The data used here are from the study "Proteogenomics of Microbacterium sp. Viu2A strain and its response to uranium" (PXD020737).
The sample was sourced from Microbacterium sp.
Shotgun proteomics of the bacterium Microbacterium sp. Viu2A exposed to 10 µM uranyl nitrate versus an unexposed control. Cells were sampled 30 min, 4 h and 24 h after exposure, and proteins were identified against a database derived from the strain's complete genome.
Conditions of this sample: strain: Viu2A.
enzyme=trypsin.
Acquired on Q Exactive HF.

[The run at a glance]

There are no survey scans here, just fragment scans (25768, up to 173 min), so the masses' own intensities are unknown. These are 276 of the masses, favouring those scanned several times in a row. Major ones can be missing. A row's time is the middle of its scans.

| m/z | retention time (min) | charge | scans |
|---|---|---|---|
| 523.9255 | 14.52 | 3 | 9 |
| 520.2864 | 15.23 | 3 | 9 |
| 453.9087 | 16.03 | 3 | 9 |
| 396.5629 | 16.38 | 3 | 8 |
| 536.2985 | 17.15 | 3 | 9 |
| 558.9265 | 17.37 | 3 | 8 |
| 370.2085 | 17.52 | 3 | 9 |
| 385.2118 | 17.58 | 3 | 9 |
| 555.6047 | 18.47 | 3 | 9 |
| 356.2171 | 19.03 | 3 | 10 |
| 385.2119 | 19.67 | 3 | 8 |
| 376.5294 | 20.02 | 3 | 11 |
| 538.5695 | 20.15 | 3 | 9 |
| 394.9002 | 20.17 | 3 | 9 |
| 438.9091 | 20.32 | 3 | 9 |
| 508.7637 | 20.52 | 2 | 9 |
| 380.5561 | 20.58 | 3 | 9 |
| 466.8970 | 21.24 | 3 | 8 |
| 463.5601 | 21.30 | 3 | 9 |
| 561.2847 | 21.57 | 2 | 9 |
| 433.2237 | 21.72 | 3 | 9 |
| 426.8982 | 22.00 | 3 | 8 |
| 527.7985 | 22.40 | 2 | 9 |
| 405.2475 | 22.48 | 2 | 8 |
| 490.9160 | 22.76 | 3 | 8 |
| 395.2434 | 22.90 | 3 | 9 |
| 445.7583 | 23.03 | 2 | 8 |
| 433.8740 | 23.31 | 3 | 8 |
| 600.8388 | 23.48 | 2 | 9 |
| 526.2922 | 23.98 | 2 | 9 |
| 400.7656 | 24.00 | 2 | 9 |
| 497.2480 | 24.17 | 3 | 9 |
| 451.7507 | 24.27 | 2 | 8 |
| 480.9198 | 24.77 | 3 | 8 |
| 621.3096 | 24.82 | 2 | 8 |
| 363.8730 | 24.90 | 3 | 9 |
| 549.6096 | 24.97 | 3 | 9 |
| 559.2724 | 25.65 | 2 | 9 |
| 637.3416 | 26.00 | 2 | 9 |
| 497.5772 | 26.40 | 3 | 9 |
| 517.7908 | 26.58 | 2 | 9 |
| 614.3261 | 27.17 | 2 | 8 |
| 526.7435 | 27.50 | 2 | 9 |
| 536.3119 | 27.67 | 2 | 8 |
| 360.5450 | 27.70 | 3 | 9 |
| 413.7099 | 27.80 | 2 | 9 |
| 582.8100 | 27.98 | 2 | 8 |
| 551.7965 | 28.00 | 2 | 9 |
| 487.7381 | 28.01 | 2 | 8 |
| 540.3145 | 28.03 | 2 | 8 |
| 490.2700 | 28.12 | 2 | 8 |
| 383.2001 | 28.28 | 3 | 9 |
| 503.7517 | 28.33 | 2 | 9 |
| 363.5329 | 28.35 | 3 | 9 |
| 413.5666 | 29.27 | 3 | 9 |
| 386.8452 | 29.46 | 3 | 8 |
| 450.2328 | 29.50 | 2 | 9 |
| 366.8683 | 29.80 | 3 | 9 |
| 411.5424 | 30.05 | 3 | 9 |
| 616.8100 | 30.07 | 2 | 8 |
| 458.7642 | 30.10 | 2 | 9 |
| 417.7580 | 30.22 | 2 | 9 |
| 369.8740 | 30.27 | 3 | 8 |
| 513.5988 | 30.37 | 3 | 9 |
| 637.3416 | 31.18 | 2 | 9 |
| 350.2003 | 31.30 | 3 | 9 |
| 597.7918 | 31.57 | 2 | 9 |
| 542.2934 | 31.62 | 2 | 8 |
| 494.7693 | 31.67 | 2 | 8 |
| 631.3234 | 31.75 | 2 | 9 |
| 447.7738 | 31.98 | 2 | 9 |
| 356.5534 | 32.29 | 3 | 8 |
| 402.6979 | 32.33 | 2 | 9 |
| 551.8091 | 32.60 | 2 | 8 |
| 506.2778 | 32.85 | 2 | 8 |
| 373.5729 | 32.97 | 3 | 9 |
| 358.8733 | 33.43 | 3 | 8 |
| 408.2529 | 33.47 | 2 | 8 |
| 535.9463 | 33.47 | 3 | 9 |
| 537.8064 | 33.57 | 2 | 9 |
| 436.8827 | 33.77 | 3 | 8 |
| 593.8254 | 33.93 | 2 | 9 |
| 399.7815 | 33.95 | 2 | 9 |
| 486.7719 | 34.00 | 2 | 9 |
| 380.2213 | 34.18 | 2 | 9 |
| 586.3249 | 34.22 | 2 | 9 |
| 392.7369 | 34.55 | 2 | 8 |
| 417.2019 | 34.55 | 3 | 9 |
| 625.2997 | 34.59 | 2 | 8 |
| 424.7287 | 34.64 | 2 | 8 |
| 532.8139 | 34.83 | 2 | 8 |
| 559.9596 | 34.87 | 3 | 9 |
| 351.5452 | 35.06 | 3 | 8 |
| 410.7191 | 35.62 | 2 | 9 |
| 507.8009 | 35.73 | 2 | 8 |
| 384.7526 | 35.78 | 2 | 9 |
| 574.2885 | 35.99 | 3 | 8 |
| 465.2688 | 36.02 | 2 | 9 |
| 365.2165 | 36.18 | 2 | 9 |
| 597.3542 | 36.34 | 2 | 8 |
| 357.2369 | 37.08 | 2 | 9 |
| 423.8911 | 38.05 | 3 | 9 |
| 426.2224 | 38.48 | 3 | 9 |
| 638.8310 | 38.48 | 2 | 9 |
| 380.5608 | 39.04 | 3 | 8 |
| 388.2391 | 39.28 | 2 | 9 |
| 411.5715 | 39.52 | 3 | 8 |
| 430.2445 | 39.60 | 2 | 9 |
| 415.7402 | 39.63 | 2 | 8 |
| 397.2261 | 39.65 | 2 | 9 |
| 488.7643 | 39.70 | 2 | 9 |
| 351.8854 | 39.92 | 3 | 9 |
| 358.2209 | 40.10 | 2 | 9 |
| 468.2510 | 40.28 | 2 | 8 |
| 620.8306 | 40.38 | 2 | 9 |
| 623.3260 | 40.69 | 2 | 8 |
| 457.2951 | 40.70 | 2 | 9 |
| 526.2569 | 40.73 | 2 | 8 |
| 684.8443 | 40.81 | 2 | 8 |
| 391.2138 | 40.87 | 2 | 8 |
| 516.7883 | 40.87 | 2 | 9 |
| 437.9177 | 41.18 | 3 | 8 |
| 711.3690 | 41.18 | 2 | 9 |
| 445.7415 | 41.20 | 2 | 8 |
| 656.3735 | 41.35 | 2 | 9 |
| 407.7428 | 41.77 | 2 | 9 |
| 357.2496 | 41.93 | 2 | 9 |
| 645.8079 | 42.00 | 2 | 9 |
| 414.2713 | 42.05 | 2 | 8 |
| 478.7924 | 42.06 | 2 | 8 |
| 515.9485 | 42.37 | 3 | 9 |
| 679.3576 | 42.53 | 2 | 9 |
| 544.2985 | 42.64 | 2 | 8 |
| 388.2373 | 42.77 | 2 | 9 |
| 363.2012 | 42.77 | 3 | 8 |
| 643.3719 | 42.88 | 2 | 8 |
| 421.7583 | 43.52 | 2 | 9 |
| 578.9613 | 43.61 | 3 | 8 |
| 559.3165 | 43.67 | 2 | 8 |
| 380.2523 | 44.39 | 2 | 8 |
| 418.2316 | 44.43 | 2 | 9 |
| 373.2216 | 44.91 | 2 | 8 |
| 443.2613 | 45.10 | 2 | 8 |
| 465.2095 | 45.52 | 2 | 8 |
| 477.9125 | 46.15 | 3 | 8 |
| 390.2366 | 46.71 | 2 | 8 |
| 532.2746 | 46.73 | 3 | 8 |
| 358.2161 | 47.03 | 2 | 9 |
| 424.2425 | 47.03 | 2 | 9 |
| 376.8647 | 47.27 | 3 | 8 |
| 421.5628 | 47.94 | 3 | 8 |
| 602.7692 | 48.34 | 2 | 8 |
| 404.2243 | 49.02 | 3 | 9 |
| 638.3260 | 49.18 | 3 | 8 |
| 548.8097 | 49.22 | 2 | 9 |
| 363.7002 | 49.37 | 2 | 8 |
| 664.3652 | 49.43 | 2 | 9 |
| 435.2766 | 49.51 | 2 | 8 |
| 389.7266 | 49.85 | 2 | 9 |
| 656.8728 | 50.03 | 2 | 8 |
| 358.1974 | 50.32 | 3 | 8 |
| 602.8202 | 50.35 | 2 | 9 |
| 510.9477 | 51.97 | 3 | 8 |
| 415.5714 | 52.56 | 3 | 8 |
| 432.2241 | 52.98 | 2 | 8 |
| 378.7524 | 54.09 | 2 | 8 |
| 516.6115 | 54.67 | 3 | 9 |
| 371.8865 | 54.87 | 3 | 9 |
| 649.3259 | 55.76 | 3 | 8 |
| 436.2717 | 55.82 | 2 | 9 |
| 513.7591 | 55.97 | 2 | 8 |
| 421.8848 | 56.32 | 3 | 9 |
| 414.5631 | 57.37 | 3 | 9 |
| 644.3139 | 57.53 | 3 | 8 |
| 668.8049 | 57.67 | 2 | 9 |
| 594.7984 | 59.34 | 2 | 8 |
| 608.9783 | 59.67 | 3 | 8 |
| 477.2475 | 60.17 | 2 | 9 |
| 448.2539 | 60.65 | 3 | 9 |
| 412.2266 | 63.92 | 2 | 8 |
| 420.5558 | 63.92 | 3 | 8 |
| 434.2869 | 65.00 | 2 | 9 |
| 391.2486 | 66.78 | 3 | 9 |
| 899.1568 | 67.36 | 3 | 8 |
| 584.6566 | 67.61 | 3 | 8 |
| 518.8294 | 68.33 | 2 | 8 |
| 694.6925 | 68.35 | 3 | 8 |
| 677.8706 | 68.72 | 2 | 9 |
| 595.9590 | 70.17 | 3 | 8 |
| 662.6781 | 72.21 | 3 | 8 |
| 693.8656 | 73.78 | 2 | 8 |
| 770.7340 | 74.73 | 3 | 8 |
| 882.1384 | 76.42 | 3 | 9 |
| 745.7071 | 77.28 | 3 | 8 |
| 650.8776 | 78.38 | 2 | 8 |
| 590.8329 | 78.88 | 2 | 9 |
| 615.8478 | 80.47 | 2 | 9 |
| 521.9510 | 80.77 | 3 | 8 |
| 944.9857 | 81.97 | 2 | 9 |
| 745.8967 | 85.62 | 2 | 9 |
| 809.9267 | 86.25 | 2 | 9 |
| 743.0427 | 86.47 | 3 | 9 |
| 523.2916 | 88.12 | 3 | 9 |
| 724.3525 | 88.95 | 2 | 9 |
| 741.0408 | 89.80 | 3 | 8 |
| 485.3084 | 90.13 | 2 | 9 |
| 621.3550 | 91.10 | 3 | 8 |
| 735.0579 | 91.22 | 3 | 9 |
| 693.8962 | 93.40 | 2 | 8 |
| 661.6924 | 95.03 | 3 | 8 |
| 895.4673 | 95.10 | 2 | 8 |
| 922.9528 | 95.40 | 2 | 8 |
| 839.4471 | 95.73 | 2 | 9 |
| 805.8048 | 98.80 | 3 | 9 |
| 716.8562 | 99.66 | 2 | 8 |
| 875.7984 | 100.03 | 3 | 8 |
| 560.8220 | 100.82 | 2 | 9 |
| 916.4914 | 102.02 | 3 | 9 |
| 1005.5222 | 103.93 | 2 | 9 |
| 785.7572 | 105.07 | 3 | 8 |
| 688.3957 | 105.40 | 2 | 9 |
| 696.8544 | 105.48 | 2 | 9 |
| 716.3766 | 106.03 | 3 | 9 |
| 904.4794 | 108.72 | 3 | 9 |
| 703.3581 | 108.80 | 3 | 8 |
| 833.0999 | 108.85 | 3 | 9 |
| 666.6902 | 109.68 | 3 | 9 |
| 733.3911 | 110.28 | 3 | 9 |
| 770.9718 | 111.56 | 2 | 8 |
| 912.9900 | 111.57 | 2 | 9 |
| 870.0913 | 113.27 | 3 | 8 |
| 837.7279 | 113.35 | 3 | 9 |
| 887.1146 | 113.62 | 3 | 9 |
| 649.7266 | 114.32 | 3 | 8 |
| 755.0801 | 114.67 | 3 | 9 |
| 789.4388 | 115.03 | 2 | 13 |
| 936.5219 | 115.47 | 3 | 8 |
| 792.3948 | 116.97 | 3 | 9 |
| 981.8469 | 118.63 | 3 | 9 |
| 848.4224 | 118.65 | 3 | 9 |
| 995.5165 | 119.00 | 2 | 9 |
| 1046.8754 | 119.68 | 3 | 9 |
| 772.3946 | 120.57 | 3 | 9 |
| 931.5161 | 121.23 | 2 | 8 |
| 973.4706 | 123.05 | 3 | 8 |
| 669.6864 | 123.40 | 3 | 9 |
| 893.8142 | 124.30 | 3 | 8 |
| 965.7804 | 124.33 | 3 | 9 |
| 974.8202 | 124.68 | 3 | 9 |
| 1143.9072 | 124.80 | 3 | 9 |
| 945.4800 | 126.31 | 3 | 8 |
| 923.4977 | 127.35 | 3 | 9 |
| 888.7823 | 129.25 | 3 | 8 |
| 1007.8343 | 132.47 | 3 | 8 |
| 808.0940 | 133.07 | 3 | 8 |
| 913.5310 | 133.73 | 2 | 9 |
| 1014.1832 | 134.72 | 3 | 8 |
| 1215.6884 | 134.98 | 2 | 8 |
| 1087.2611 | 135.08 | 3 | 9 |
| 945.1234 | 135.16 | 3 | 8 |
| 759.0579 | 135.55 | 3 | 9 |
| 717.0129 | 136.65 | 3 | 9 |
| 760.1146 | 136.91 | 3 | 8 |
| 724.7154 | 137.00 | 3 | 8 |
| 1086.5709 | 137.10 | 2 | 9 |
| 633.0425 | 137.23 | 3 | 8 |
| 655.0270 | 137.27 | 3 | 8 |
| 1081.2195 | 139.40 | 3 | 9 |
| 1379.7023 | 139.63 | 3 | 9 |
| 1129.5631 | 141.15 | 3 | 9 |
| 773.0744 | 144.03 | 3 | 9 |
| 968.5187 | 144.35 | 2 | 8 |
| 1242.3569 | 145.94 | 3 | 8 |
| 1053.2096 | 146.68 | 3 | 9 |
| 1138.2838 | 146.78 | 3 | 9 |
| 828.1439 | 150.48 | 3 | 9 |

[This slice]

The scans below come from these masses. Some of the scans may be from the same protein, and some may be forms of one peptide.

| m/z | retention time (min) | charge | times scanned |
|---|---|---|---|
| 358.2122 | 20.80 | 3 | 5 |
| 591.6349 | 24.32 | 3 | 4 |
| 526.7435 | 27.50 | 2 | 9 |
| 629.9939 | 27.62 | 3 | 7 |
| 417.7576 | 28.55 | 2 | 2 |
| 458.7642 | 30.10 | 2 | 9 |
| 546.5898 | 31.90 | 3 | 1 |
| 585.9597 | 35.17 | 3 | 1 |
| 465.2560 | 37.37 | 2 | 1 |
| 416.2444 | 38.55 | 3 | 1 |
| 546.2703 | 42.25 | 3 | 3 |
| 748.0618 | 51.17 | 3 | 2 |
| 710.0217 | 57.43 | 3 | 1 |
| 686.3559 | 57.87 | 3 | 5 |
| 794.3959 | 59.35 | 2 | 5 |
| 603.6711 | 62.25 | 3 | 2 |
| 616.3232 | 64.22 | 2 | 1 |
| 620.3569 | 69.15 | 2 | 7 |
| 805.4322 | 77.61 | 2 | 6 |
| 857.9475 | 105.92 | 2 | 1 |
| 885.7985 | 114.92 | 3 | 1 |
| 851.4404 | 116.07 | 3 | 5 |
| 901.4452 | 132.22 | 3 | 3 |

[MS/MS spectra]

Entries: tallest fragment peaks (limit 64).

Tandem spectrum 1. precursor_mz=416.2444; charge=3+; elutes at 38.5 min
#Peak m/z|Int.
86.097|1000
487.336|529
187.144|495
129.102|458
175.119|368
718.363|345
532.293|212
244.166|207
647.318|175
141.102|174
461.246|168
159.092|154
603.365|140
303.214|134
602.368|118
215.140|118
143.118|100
Proposed peptide: M[Oxidation]KLEELALKR 90%
What each peak is:
m/z 86.097: immonium L/I
m/z 175.119: y_1
m/z 303.214: y_2
m/z 487.336: y_4
m/z 647.318: b_5

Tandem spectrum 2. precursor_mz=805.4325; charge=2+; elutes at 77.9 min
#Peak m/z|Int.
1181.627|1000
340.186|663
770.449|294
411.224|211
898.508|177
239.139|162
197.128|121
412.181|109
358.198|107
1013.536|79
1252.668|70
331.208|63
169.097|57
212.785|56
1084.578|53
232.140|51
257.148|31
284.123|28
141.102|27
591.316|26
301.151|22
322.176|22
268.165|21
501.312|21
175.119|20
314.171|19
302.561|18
Proposed peptide: [Acetyl]-TLTAPADQPATAVVGR 99%
What each peak is:
m/z 141.102: internal-AP-28
m/z 169.097: internal-AP
m/z 175.119: y_1
m/z 232.140: y_2
m/z 239.139: b_2-18
m/z 257.148: b_2
m/z 284.123: internal-PAD
m/z 331.208: y_3
m/z 340.186: b_3-18
m/z 358.198: b_3
m/z 411.224: b_4-18
m/z 412.181: internal-PADQ
m/z 501.312: y_5
m/z 591.316: y_12(2+)
m/z 770.449: y_8
m/z 898.508: y_9
m/z 1013.536: y_10
m/z 1084.578: y_11
m/z 1181.627: y_12
m/z 1252.668: y_13

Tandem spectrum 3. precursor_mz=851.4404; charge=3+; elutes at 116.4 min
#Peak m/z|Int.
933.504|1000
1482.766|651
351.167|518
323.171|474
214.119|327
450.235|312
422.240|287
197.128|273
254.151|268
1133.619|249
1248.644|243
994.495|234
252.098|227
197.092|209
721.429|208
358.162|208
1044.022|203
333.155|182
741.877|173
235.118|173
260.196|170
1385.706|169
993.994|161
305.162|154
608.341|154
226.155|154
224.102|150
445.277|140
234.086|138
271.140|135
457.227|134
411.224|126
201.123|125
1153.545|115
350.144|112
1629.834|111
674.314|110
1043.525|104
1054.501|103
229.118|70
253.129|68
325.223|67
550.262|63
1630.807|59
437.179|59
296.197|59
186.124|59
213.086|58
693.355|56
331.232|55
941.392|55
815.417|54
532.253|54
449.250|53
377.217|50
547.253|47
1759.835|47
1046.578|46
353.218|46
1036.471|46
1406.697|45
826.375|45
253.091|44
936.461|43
Proposed peptide: VNGPVVDIEFPHDSIPDIYNALK 99%
What each peak is:
m/z 186.124: a_2
m/z 197.092: b_2-17
m/z 197.128: internal-PV
m/z 201.123: internal-SI
m/z 213.086: internal-PD
m/z 214.119: b_2
m/z 229.118: internal-DI
m/z 235.118: internal-PH
m/z 253.091: internal-HD
m/z 253.129: b_3-18
m/z 254.151: internal-GPV
m/z 260.196: y_2
m/z 271.140: b_3
m/z 296.197: internal-PVV
m/z 331.232: y_3
m/z 350.144: internal-PHD
m/z 351.167: b_4-17
m/z 353.218: internal-GPVV
m/z 358.162: internal-DIE
m/z 411.224: internal-PVVD
m/z 437.179: internal-PHDS
m/z 445.277: y_4
m/z 449.250: b_5-18
m/z 450.235: b_5-17
m/z 457.227: internal-VDIE
m/z 550.262: internal-PHDSI
m/z 608.341: y_5
m/z 674.314: internal-PDIYNA
m/z 693.355: y_12(2+)
m/z 721.429: y_6
m/z 741.877: y_13(2+)
m/z 815.417: y_14(2+)
m/z 933.504: y_8
m/z 993.994: y_17(2+)
m/z 994.495: y_17(2+) M+1
m/z 1043.525: y_18(2+)
m/z 1044.022: y_18(2+) M+1
m/z 1046.578: y_9
m/z 1133.619: y_10
m/z 1248.644: y_11
m/z 1385.706: y_12
m/z 1482.766: y_13
m/z 1629.834: y_14

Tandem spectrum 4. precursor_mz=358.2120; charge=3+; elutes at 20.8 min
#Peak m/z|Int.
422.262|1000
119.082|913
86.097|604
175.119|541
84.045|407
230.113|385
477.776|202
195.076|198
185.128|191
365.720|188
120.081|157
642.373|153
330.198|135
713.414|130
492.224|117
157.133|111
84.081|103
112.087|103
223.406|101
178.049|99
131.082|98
Proposed peptide: TQIASLQRR 99%
What each peak is:
m/z 84.045: immonium Q-17
m/z 86.097: immonium L/I
m/z 112.087: immonium R-17
m/z 157.133: internal-IA-28
m/z 175.119: y_1
m/z 185.128: internal-IA
m/z 230.113: b_2
m/z 330.198: y_5(2+)
m/z 365.720: y_6(2+)
m/z 422.262: y_7(2+)
m/z 477.776: y_8-17(2+)
m/z 642.373: y_5-17

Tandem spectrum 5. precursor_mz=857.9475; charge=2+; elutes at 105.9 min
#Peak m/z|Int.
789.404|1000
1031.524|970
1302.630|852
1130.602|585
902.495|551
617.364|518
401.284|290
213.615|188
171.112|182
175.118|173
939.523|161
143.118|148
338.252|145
Proposed peptide: GLLEGDVEIGDTDLLR 99%
What each peak is:
m/z 143.118: a_2
m/z 171.112: b_2
m/z 175.118: y_1
m/z 401.284: y_3
m/z 617.364: y_5
m/z 789.404: y_7
m/z 902.495: y_8
m/z 1031.524: y_9
m/z 1130.602: y_10
m/z 1302.630: y_12

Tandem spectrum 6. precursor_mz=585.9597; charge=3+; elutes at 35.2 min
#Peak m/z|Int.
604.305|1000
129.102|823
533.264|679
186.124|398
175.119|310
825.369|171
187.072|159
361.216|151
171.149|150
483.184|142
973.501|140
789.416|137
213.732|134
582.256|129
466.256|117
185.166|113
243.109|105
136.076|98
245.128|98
Proposed peptide: [Gln->pyro-Glu]-QAGENVKDAAGKAGDSVR 90%
What each peak is:
m/z 175.119: y_1
m/z 186.124: internal-GK
m/z 187.072: internal-GE
m/z 361.216: y_3
m/z 466.256: y_10(2+)
m/z 483.184: b_5
m/z 533.264: y_5
m/z 582.256: b_6
m/z 604.305: y_6
m/z 789.416: y_8
m/z 825.369: b_8

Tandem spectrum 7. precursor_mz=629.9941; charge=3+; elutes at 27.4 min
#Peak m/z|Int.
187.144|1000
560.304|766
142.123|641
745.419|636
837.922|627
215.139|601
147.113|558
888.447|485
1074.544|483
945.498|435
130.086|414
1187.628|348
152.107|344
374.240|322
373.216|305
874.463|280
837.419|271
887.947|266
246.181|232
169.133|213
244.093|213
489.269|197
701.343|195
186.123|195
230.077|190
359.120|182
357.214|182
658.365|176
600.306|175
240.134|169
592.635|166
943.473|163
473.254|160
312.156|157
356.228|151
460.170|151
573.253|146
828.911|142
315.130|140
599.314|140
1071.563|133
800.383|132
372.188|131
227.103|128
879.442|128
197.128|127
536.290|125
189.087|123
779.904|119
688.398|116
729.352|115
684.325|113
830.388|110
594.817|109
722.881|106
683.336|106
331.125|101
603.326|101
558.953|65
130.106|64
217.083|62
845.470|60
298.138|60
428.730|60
Proposed peptide: LTDNEKLEAEGKADQVK 99%
What each peak is:
m/z 130.086: y_1-17
m/z 147.113: y_1
m/z 186.123: internal-GK
m/z 187.144: a_2
m/z 189.087: internal-TD-28
m/z 197.128: b_2-18
m/z 215.139: b_2
m/z 217.083: internal-TD
m/z 230.077: internal-DN
m/z 244.093: internal-NE
m/z 246.181: y_2
m/z 312.156: b_3-18
m/z 315.130: internal-ADQ
m/z 331.125: internal-TDN
m/z 356.228: y_3-18
m/z 357.214: y_3-17
m/z 359.120: internal-DNE
m/z 372.188: internal-NEK
m/z 373.216: y_7(2+)
m/z 374.240: y_3
m/z 428.730: y_8-18(2+)
m/z 460.170: internal-TDNE
m/z 473.254: y_9(2+)
m/z 489.269: y_4
m/z 560.304: y_5
m/z 573.253: b_5
m/z 658.365: y_12(2+)
m/z 683.336: b_6-18
m/z 684.325: b_6-17
m/z 688.398: y_6
m/z 701.343: b_6
m/z 722.881: y_13(2+)
m/z 745.419: y_7
m/z 779.904: y_14(2+)
m/z 828.911: y_15-17(2+)
m/z 837.419: y_15(2+)
m/z 874.463: y_8
m/z 887.947: y_16(2+)
m/z 888.447: y_16(2+) M+1
m/z 943.473: b_8
m/z 945.498: y_9
m/z 1074.544: y_10
m/z 1187.628: y_11

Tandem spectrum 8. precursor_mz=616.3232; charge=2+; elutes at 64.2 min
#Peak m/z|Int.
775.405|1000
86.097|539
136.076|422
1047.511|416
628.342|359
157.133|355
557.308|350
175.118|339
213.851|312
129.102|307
Proposed peptide: LAGGSAFAPLGDR 90%
What each peak is:
m/z 86.097: immonium L/I
m/z 157.133: a_2
m/z 175.118: y_1
m/z 557.308: y_5
m/z 628.342: y_6
m/z 775.405: y_7
m/z 1047.511: y_11

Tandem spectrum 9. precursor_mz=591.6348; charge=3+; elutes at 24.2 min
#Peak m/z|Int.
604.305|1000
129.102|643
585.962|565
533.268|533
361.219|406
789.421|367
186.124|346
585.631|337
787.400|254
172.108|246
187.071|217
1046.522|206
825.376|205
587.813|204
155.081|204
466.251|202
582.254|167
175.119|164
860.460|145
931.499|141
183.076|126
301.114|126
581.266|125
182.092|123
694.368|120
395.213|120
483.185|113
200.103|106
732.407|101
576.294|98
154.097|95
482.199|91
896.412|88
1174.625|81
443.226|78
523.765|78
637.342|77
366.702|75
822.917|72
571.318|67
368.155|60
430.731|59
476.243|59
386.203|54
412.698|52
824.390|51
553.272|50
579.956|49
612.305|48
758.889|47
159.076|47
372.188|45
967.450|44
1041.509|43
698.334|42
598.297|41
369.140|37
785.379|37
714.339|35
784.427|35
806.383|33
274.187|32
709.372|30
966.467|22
Compared with scan 6, the neutral mass is about 17.03 Da heavier. Recurring here: that scan's y_1, y_3, y_5, y_6, y_8 and y_10(2+).
Proposed peptide: QAGENVKDAAGKAGDSVR 99%
What each peak is:
m/z 159.076: internal-GE-28
m/z 172.108: a_2
m/z 175.119: y_1
m/z 182.092: b_2-18
m/z 183.076: b_2-17
m/z 186.124: internal-GK
m/z 187.071: internal-GE
m/z 200.103: b_2
m/z 274.187: y_2
m/z 301.114: internal-GEN
m/z 361.219: y_3
m/z 366.702: y_7(2+)
m/z 368.155: b_4-18
m/z 369.140: b_4-17
m/z 372.188: internal-KAGD
m/z 386.203: internal-KDAA
m/z 395.213: y_8(2+)
m/z 412.698: b_8-18(2+)
m/z 430.731: y_9(2+)
m/z 466.251: y_10(2+)
m/z 476.243: y_4
m/z 482.199: b_5-18
m/z 483.185: b_5-17
m/z 523.765: y_11(2+)
m/z 533.268: y_5
m/z 576.294: b_12-18(2+)
m/z 581.266: b_6-18
m/z 582.254: b_6-17
m/z 585.631: precursor-18(3+)
m/z 585.962: precursor-17(3+)
m/z 587.813: y_12(2+)
m/z 604.305: y_6
m/z 612.305: b_13-17(2+)
m/z 637.342: y_13(2+)
m/z 694.368: y_14(2+)
m/z 698.334: b_15-17(2+)
m/z 758.889: y_15(2+)
m/z 787.400: y_16(2+)
m/z 789.421: y_8
m/z 822.917: y_17(2+)
m/z 824.390: b_8-18
m/z 825.376: b_8-17
m/z 860.460: y_9
m/z 896.412: b_9-17
m/z 931.499: y_10
m/z 966.467: b_10-18
m/z 967.450: b_10-17
m/z 1046.522: y_11
m/z 1174.625: y_12

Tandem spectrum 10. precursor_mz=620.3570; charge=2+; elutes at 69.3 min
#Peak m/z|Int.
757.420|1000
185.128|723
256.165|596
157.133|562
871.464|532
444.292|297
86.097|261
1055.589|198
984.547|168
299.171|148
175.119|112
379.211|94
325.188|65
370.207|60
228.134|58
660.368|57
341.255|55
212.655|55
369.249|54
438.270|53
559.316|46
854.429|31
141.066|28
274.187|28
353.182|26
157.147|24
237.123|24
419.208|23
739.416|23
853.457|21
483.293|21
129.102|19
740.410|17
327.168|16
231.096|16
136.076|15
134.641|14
Proposed peptide: AIALNPTDGIVR 99%
What each peak is:
m/z 86.097: immonium L/I
m/z 157.133: a_2
m/z 175.119: y_1
m/z 185.128: b_2
m/z 228.134: internal-LN
m/z 256.165: b_3
m/z 274.187: y_2
m/z 299.171: internal-ALN
m/z 325.188: internal-LNP
m/z 341.255: a_4
m/z 369.249: b_4
m/z 370.207: y_7-18(2+)
m/z 379.211: y_7(2+)
m/z 444.292: y_4
m/z 483.293: b_5
m/z 559.316: y_5
m/z 660.368: y_6
m/z 739.416: y_7-18
m/z 757.420: y_7
m/z 854.429: y_8-17
m/z 871.464: y_8
m/z 984.547: y_9
m/z 1055.589: y_10

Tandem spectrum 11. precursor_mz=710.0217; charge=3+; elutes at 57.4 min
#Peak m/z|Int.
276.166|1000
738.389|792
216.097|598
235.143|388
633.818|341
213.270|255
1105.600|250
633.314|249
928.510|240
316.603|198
Proposed peptide: VYSQASVGAPPM[Oxidation]SVPHLDTR 60%
What each peak is:
m/z 216.097: internal-SQ
m/z 235.143: a_2
m/z 276.166: y_2
m/z 633.314: y_11(2+)
m/z 633.818: y_11(2+) M+1
m/z 738.389: y_6

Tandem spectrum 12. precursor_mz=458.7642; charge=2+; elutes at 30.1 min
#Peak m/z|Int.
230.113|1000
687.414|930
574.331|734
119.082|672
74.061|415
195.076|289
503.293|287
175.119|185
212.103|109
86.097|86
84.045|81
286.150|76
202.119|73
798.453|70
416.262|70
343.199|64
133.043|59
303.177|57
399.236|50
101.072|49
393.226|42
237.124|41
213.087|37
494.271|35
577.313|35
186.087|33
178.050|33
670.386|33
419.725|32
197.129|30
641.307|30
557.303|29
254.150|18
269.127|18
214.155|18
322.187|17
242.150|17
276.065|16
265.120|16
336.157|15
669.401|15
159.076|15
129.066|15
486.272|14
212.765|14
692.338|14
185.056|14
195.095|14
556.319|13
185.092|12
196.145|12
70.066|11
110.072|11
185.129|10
Proposed peptide: TQIASLQR 99%
What each peak is:
m/z 74.061: a_1
m/z 84.045: immonium Q-17
m/z 86.097: immonium L/I
m/z 101.072: immonium Q
m/z 159.076: internal-AS
m/z 175.119: y_1
m/z 185.129: internal-IA
m/z 202.119: a_2
m/z 212.103: b_2-18
m/z 213.087: b_2-17
m/z 214.155: internal-QI-28
m/z 230.113: b_2
m/z 242.150: internal-QI
m/z 286.150: y_2-17
m/z 303.177: y_2
m/z 343.199: b_3
m/z 399.236: y_3-17
m/z 416.262: y_3
m/z 486.272: y_4-17
m/z 503.293: y_4
m/z 556.319: y_5-18
m/z 557.303: y_5-17
m/z 574.331: y_5
m/z 669.401: y_6-18
m/z 670.386: y_6-17
m/z 687.414: y_6
m/z 798.453: y_7-17

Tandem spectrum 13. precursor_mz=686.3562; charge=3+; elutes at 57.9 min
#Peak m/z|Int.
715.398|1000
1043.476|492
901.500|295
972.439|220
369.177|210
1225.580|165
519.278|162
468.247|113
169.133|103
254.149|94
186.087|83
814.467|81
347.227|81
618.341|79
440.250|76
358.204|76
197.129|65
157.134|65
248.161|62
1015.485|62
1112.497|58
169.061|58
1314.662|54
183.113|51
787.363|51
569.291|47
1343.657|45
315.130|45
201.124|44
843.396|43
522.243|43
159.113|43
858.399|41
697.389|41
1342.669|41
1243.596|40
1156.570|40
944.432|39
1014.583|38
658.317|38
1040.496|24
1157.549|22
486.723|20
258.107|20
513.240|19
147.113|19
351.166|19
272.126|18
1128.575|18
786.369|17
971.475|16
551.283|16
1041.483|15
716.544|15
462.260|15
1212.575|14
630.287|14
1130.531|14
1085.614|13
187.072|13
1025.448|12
Proposed peptide: GQEVRDTGEAISVPVGDVTK 99%
What each peak is:
m/z 147.113: y_1
m/z 169.061: b_2-17
m/z 169.133: internal-VP-28
m/z 183.113: internal-IS-18
m/z 186.087: b_2
m/z 187.072: internal-GE
m/z 197.129: internal-VP
m/z 201.124: internal-IS
m/z 248.161: y_2
m/z 254.149: internal-PVG
m/z 258.107: internal-QE
m/z 272.126: internal-VGD
m/z 315.130: b_3
m/z 347.227: y_3
m/z 358.204: y_7(2+)
m/z 369.177: internal-PVGD
m/z 462.260: y_4
m/z 468.247: internal-PVGDV
m/z 486.723: b_9(2+)
m/z 513.240: b_10-18(2+)
m/z 519.278: y_5
m/z 522.243: b_10(2+)
m/z 569.291: internal-PVGDVT
m/z 618.341: y_6
m/z 697.389: y_7-18
m/z 715.398: y_7
m/z 786.369: b_7
m/z 814.467: y_8
m/z 843.396: b_8
m/z 901.500: y_9
m/z 972.439: b_9
m/z 1014.583: y_10
m/z 1015.485: a_10
m/z 1043.476: b_10
m/z 1085.614: y_11
m/z 1156.570: b_11
m/z 1225.580: b_12-18
m/z 1243.596: b_12
m/z 1314.662: a_13
m/z 1342.669: b_13

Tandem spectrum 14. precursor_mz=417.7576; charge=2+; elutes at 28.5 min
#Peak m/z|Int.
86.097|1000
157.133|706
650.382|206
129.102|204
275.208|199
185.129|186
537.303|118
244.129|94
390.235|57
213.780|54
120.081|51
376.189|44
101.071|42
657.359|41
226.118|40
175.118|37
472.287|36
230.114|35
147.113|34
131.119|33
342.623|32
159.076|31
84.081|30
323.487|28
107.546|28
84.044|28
Proposed peptide: AIIFDKK 99%
What each peak is:
m/z 84.081: immonium K-17
m/z 86.097: immonium L/I
m/z 120.081: immonium F
m/z 129.102: y_1-18
m/z 147.113: y_1
m/z 157.133: a_2
m/z 185.129: b_2
m/z 244.129: internal-DK
m/z 275.208: y_2
m/z 376.189: internal-IFD
m/z 390.235: y_3
m/z 537.303: y_4
m/z 650.382: y_5

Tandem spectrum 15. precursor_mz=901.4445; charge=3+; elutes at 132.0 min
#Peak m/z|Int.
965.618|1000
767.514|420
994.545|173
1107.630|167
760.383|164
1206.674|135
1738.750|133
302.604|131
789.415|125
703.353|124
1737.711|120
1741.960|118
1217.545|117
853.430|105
Proposed peptide: SGDDWERWNVETFDPTPVLGLLR 60%
What each peak is:
m/z 767.514: y_7
m/z 853.430: y_21(3+)
m/z 965.618: y_9
m/z 1737.711: b_14

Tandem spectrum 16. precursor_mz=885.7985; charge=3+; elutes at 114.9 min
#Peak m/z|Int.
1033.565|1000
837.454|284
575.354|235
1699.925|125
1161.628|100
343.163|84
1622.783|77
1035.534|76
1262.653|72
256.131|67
Proposed peptide: TATSPVDFHPLAASVQPVFDTVLSR 60%
What each peak is:
m/z 256.131: b_3-18
m/z 343.163: b_4-18
m/z 575.354: y_5
m/z 837.454: y_7
m/z 1033.565: y_9
m/z 1161.628: y_10
m/z 1699.925: y_16

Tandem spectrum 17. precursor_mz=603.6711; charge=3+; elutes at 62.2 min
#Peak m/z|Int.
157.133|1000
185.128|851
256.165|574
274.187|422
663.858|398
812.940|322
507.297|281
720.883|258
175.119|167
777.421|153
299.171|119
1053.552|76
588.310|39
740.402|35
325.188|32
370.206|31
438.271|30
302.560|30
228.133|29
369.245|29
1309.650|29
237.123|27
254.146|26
Compared with scan 10, this peptide measures about 569.29 Da heavier. Recurring here: scan 10's b_2, b_3, b_4, y_1 and y_2. Shifted by that mass, divided by the ion's charge: that scan's y_7(2+) to 663.858 (y_12(2+) here).
Proposed peptide: AIALNPTDGIVRGQEVR 99%
What each peak is:
m/z 157.133: a_2
m/z 175.119: y_1
m/z 185.128: b_2
m/z 228.133: internal-LN
m/z 256.165: b_3
m/z 274.187: y_2
m/z 299.171: internal-ALN
m/z 325.188: internal-LNP
m/z 369.245: b_4
m/z 507.297: y_9(2+)
m/z 588.310: y_5
m/z 663.858: y_12(2+)
m/z 720.883: y_13(2+)
m/z 777.421: y_14(2+)
m/z 812.940: y_15(2+)

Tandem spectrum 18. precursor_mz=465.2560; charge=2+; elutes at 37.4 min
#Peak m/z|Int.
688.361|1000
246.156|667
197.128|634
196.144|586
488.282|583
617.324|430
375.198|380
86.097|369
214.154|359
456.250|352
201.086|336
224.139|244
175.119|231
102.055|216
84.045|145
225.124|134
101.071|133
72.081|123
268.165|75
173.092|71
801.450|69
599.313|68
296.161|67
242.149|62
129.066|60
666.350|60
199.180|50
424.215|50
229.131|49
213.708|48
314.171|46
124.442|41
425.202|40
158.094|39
Proposed peptide: QLAELEAR 99%
What each peak is:
m/z 84.045: immonium E-18
m/z 86.097: immonium L/I
m/z 101.071: a_1
m/z 102.055: immonium E
m/z 158.094: y_1-17
m/z 173.092: internal-AE-28
m/z 175.119: y_1
m/z 201.086: internal-AE
m/z 214.154: a_2
m/z 224.139: b_2-18
m/z 225.124: b_2-17
m/z 229.131: y_2-17
m/z 242.149: b_2
m/z 246.156: y_2
m/z 296.161: b_3-17
m/z 314.171: internal-LAE
m/z 375.198: y_3
m/z 424.215: b_4-18
m/z 425.202: b_4-17
m/z 456.250: precursor-18(2+)
m/z 488.282: y_4
m/z 599.313: y_5-18
m/z 617.324: y_5
m/z 666.350: b_6-18
m/z 688.361: y_6
m/z 801.450: y_7

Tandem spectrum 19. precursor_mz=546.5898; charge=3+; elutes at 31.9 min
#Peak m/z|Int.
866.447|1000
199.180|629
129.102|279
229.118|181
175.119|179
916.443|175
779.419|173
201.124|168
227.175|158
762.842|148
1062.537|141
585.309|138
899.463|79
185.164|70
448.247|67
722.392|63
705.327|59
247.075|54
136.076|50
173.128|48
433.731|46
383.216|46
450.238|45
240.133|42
Proposed peptide: IDMSEYGEKHSVSR 99%
What each peak is:
m/z 136.076: immonium Y
m/z 175.119: y_1
m/z 201.124: a_2
m/z 229.118: b_2
m/z 448.247: y_4
m/z 450.238: y_8(2+)
m/z 585.309: y_5
m/z 705.327: y_12(2+)
m/z 762.842: y_13(2+)
m/z 899.463: y_8
m/z 1062.537: y_9
Another precursor seems to contribute: IISGPEIHAR [z=2] - b_2 227.175, y_3 383.216, y_6 722.392, y_7 779.419, y_8 866.447

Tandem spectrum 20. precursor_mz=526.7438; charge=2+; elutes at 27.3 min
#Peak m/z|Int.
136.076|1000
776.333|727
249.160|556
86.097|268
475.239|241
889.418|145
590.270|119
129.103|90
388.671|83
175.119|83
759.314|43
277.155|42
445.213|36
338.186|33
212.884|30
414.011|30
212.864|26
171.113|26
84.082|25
Proposed peptide: YLGEDHYR 99%
What each peak is:
m/z 86.097: immonium L/I
m/z 136.076: immonium Y
m/z 171.113: internal-LG
m/z 175.119: y_1
m/z 249.160: a_2
m/z 277.155: b_2
m/z 338.186: y_2
m/z 388.671: y_6(2+)
m/z 445.213: y_7(2+)
m/z 475.239: y_3
m/z 590.270: y_4
m/z 759.314: y_6-17
m/z 776.333: y_6
m/z 889.418: y_7

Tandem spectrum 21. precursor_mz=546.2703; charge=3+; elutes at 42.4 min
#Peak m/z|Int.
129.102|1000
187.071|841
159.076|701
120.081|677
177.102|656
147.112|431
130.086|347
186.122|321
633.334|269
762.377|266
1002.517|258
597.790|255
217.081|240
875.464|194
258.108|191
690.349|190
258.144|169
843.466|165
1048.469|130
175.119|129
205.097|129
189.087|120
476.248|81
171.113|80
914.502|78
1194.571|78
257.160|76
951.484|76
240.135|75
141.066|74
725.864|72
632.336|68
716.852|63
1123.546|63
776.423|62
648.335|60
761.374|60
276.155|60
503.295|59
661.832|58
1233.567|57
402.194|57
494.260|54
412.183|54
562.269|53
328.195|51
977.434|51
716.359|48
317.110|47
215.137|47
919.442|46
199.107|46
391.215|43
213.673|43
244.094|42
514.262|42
Proposed peptide: DAAGKAGDSVRDAFEK 99%
What each peak is:
m/z 120.081: immonium F
m/z 129.102: y_1-18
m/z 130.086: y_1-17
m/z 147.112: y_1
m/z 159.076: a_2
m/z 186.122: internal-GK
m/z 187.071: b_2
m/z 244.094: internal-AGD
m/z 257.160: internal-AGK
m/z 258.108: b_3
m/z 258.144: y_2-18
m/z 276.155: y_2
m/z 328.195: internal-AAGK
m/z 476.248: y_8(2+)
m/z 494.260: y_4
m/z 514.262: b_6
m/z 562.269: y_10(2+)
m/z 597.790: y_11(2+)
m/z 661.832: y_12(2+)
m/z 690.349: y_13(2+)
m/z 716.852: y_14-18(2+)
m/z 725.864: y_14(2+)
m/z 761.374: y_15(2+)
m/z 951.484: y_8
m/z 1123.546: y_10
m/z 1194.571: y_11

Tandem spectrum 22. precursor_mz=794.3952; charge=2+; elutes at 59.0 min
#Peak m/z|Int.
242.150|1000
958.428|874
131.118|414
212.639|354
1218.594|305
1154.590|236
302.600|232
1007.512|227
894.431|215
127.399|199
Proposed peptide: IQQFLSQNTYM[Oxidation]AK 90%
What each peak is:
m/z 242.150: b_2
m/z 894.431: y_8-64
m/z 958.428: y_8
m/z 1007.512: y_9-64
m/z 1154.590: y_10-64
m/z 1218.594: y_10

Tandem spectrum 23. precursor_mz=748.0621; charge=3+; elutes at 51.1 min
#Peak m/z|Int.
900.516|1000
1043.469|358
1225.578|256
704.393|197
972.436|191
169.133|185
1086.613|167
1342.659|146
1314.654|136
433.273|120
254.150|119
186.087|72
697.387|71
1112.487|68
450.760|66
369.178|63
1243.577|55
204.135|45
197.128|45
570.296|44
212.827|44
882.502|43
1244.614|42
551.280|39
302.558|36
Against scan 13, the neutral mass is about 185.12 Da heavier. Recurring here: scan 13's b_2, b_9, b_10, b_12 and b_13. Moved by the same mass, divided by the ion's charge: that scan's y_2 to 433.273 (y_4 here), y_5 to 704.393 (y_7 here), y_7 to 900.516 (y_9 here), y_7(2+) to 450.760 (y_9(2+) here), y_9 to 1086.613 (y_11 here).
Proposed peptide: GQEVRDTGEAISVPVGDVTKGK 90%
What each peak is:
m/z 169.133: internal-VP-28
m/z 186.087: b_2
m/z 197.128: internal-VP
m/z 204.135: y_2
m/z 254.150: internal-PVG
m/z 369.178: internal-PVGD
m/z 433.273: y_4
m/z 450.760: y_9(2+)
m/z 570.296: b_5
m/z 704.393: y_7
m/z 882.502: y_9-18
m/z 900.516: y_9
m/z 972.436: b_9
m/z 1043.469: b_10
m/z 1086.613: y_11
m/z 1225.578: b_12-18
m/z 1243.577: b_12
m/z 1314.654: a_13
m/z 1342.659: b_13

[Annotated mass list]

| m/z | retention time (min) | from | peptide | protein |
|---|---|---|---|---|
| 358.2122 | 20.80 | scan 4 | TQIASLQRR | ugpC |
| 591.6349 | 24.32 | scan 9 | QAGENVKDAAGKAGDSVR | CsbD family protein (A0ACD4B4J5) |
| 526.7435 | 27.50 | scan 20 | YLGEDHYR | atpD |
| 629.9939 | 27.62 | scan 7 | LTDNEKLEAEGKADQVK | CsbD family protein (A0ACD4B4J5) |
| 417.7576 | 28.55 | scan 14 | AIIFDKK | glpK |
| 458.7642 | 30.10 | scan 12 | TQIASLQR | ugpC |
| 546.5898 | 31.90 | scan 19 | IDMSEYGEKHSVSR | AAA domain-containing protein (A0AAD3ZYJ2) |
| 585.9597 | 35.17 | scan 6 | [Gln->pyro-Glu]-QAGENVKDAAGKAGDSVR | CsbD family protein (A0ACD4B4J5) |
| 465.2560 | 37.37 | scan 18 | QLAELEAR | AAA domain-containing protein (A0AAD3ZYJ2) |
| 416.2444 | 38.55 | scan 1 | M[Oxidation]KLEELALKR | AAA domain-containing protein (A0AAD3ZYJ2) |
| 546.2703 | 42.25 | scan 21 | DAAGKAGDSVRDAFEK | CsbD family protein (A0ACD4B4J5) |
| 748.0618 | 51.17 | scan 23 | GQEVRDTGEAISVPVGDVTKGK | atpD |
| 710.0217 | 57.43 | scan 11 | VYSQASVGAPPM[Oxidation]SVPHLDTR (uncertain) | mqo, if the peptide is right |
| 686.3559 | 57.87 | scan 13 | GQEVRDTGEAISVPVGDVTK | atpD |
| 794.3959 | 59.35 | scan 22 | IQQFLSQNTYM[Oxidation]AK | atpD |
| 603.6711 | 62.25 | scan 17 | AIALNPTDGIVRGQEVR | atpD |
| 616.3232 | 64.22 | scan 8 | LAGGSAFAPLGDR | Folate-binding protein (A0ACD4B3J0) |
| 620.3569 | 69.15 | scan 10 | AIALNPTDGIVR | atpD |
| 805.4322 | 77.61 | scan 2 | [Acetyl]-TLTAPADQPATAVVGR | atpD |
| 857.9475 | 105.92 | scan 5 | GLLEGDVEIGDTDLLR | thrB |
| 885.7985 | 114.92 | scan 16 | TATSPVDFHPLAASVQPVFDTVLSR (uncertain) | gdhA, if the peptide is right |
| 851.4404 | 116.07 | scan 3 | VNGPVVDIEFPHDSIPDIYNALK | atpD |
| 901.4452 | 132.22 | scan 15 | SGDDWERWNVETFDPTPVLGLLR (uncertain) | HAD family phosphatase (A0AAD3X0W6), if the peptide is right |

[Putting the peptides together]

- Scans 1, 18 and 19: 3 peptides of AAA domain-containing protein (F6W70_00990, A0AAD3ZYJ2, Microbacterium maritypicum). These scans cover residues 278-287, 310-317 and 491-504 of its 735 residues.
- Scans 2, 3, 10, 13, 17, 20, 22 and 23: 8 peptides of F0F1 ATP synthase subunit beta (atpD, A0ACD4B2A3, Microbacterium maritypicum). These scans cover residues 2-17, 21-43, 70-103, 368-375 and 416-428 of its 484 residues.
- Scans 4 and 12: 2 peptides of Sn-glycerol-3-phosphate ABC transporter ATP-binding protein UgpC (ugpC, A0ACD4B422, Microbacterium maritypicum). These scans cover residues 176-184 of its 367 residues.
- Scans 6, 7, 9 and 21: 3 peptides of CsbD family protein (NMQ05_15320, A0ACD4B4J5, Microbacterium maritypicum). These scans cover residues 25-41 and 46-68 of its 68 residues.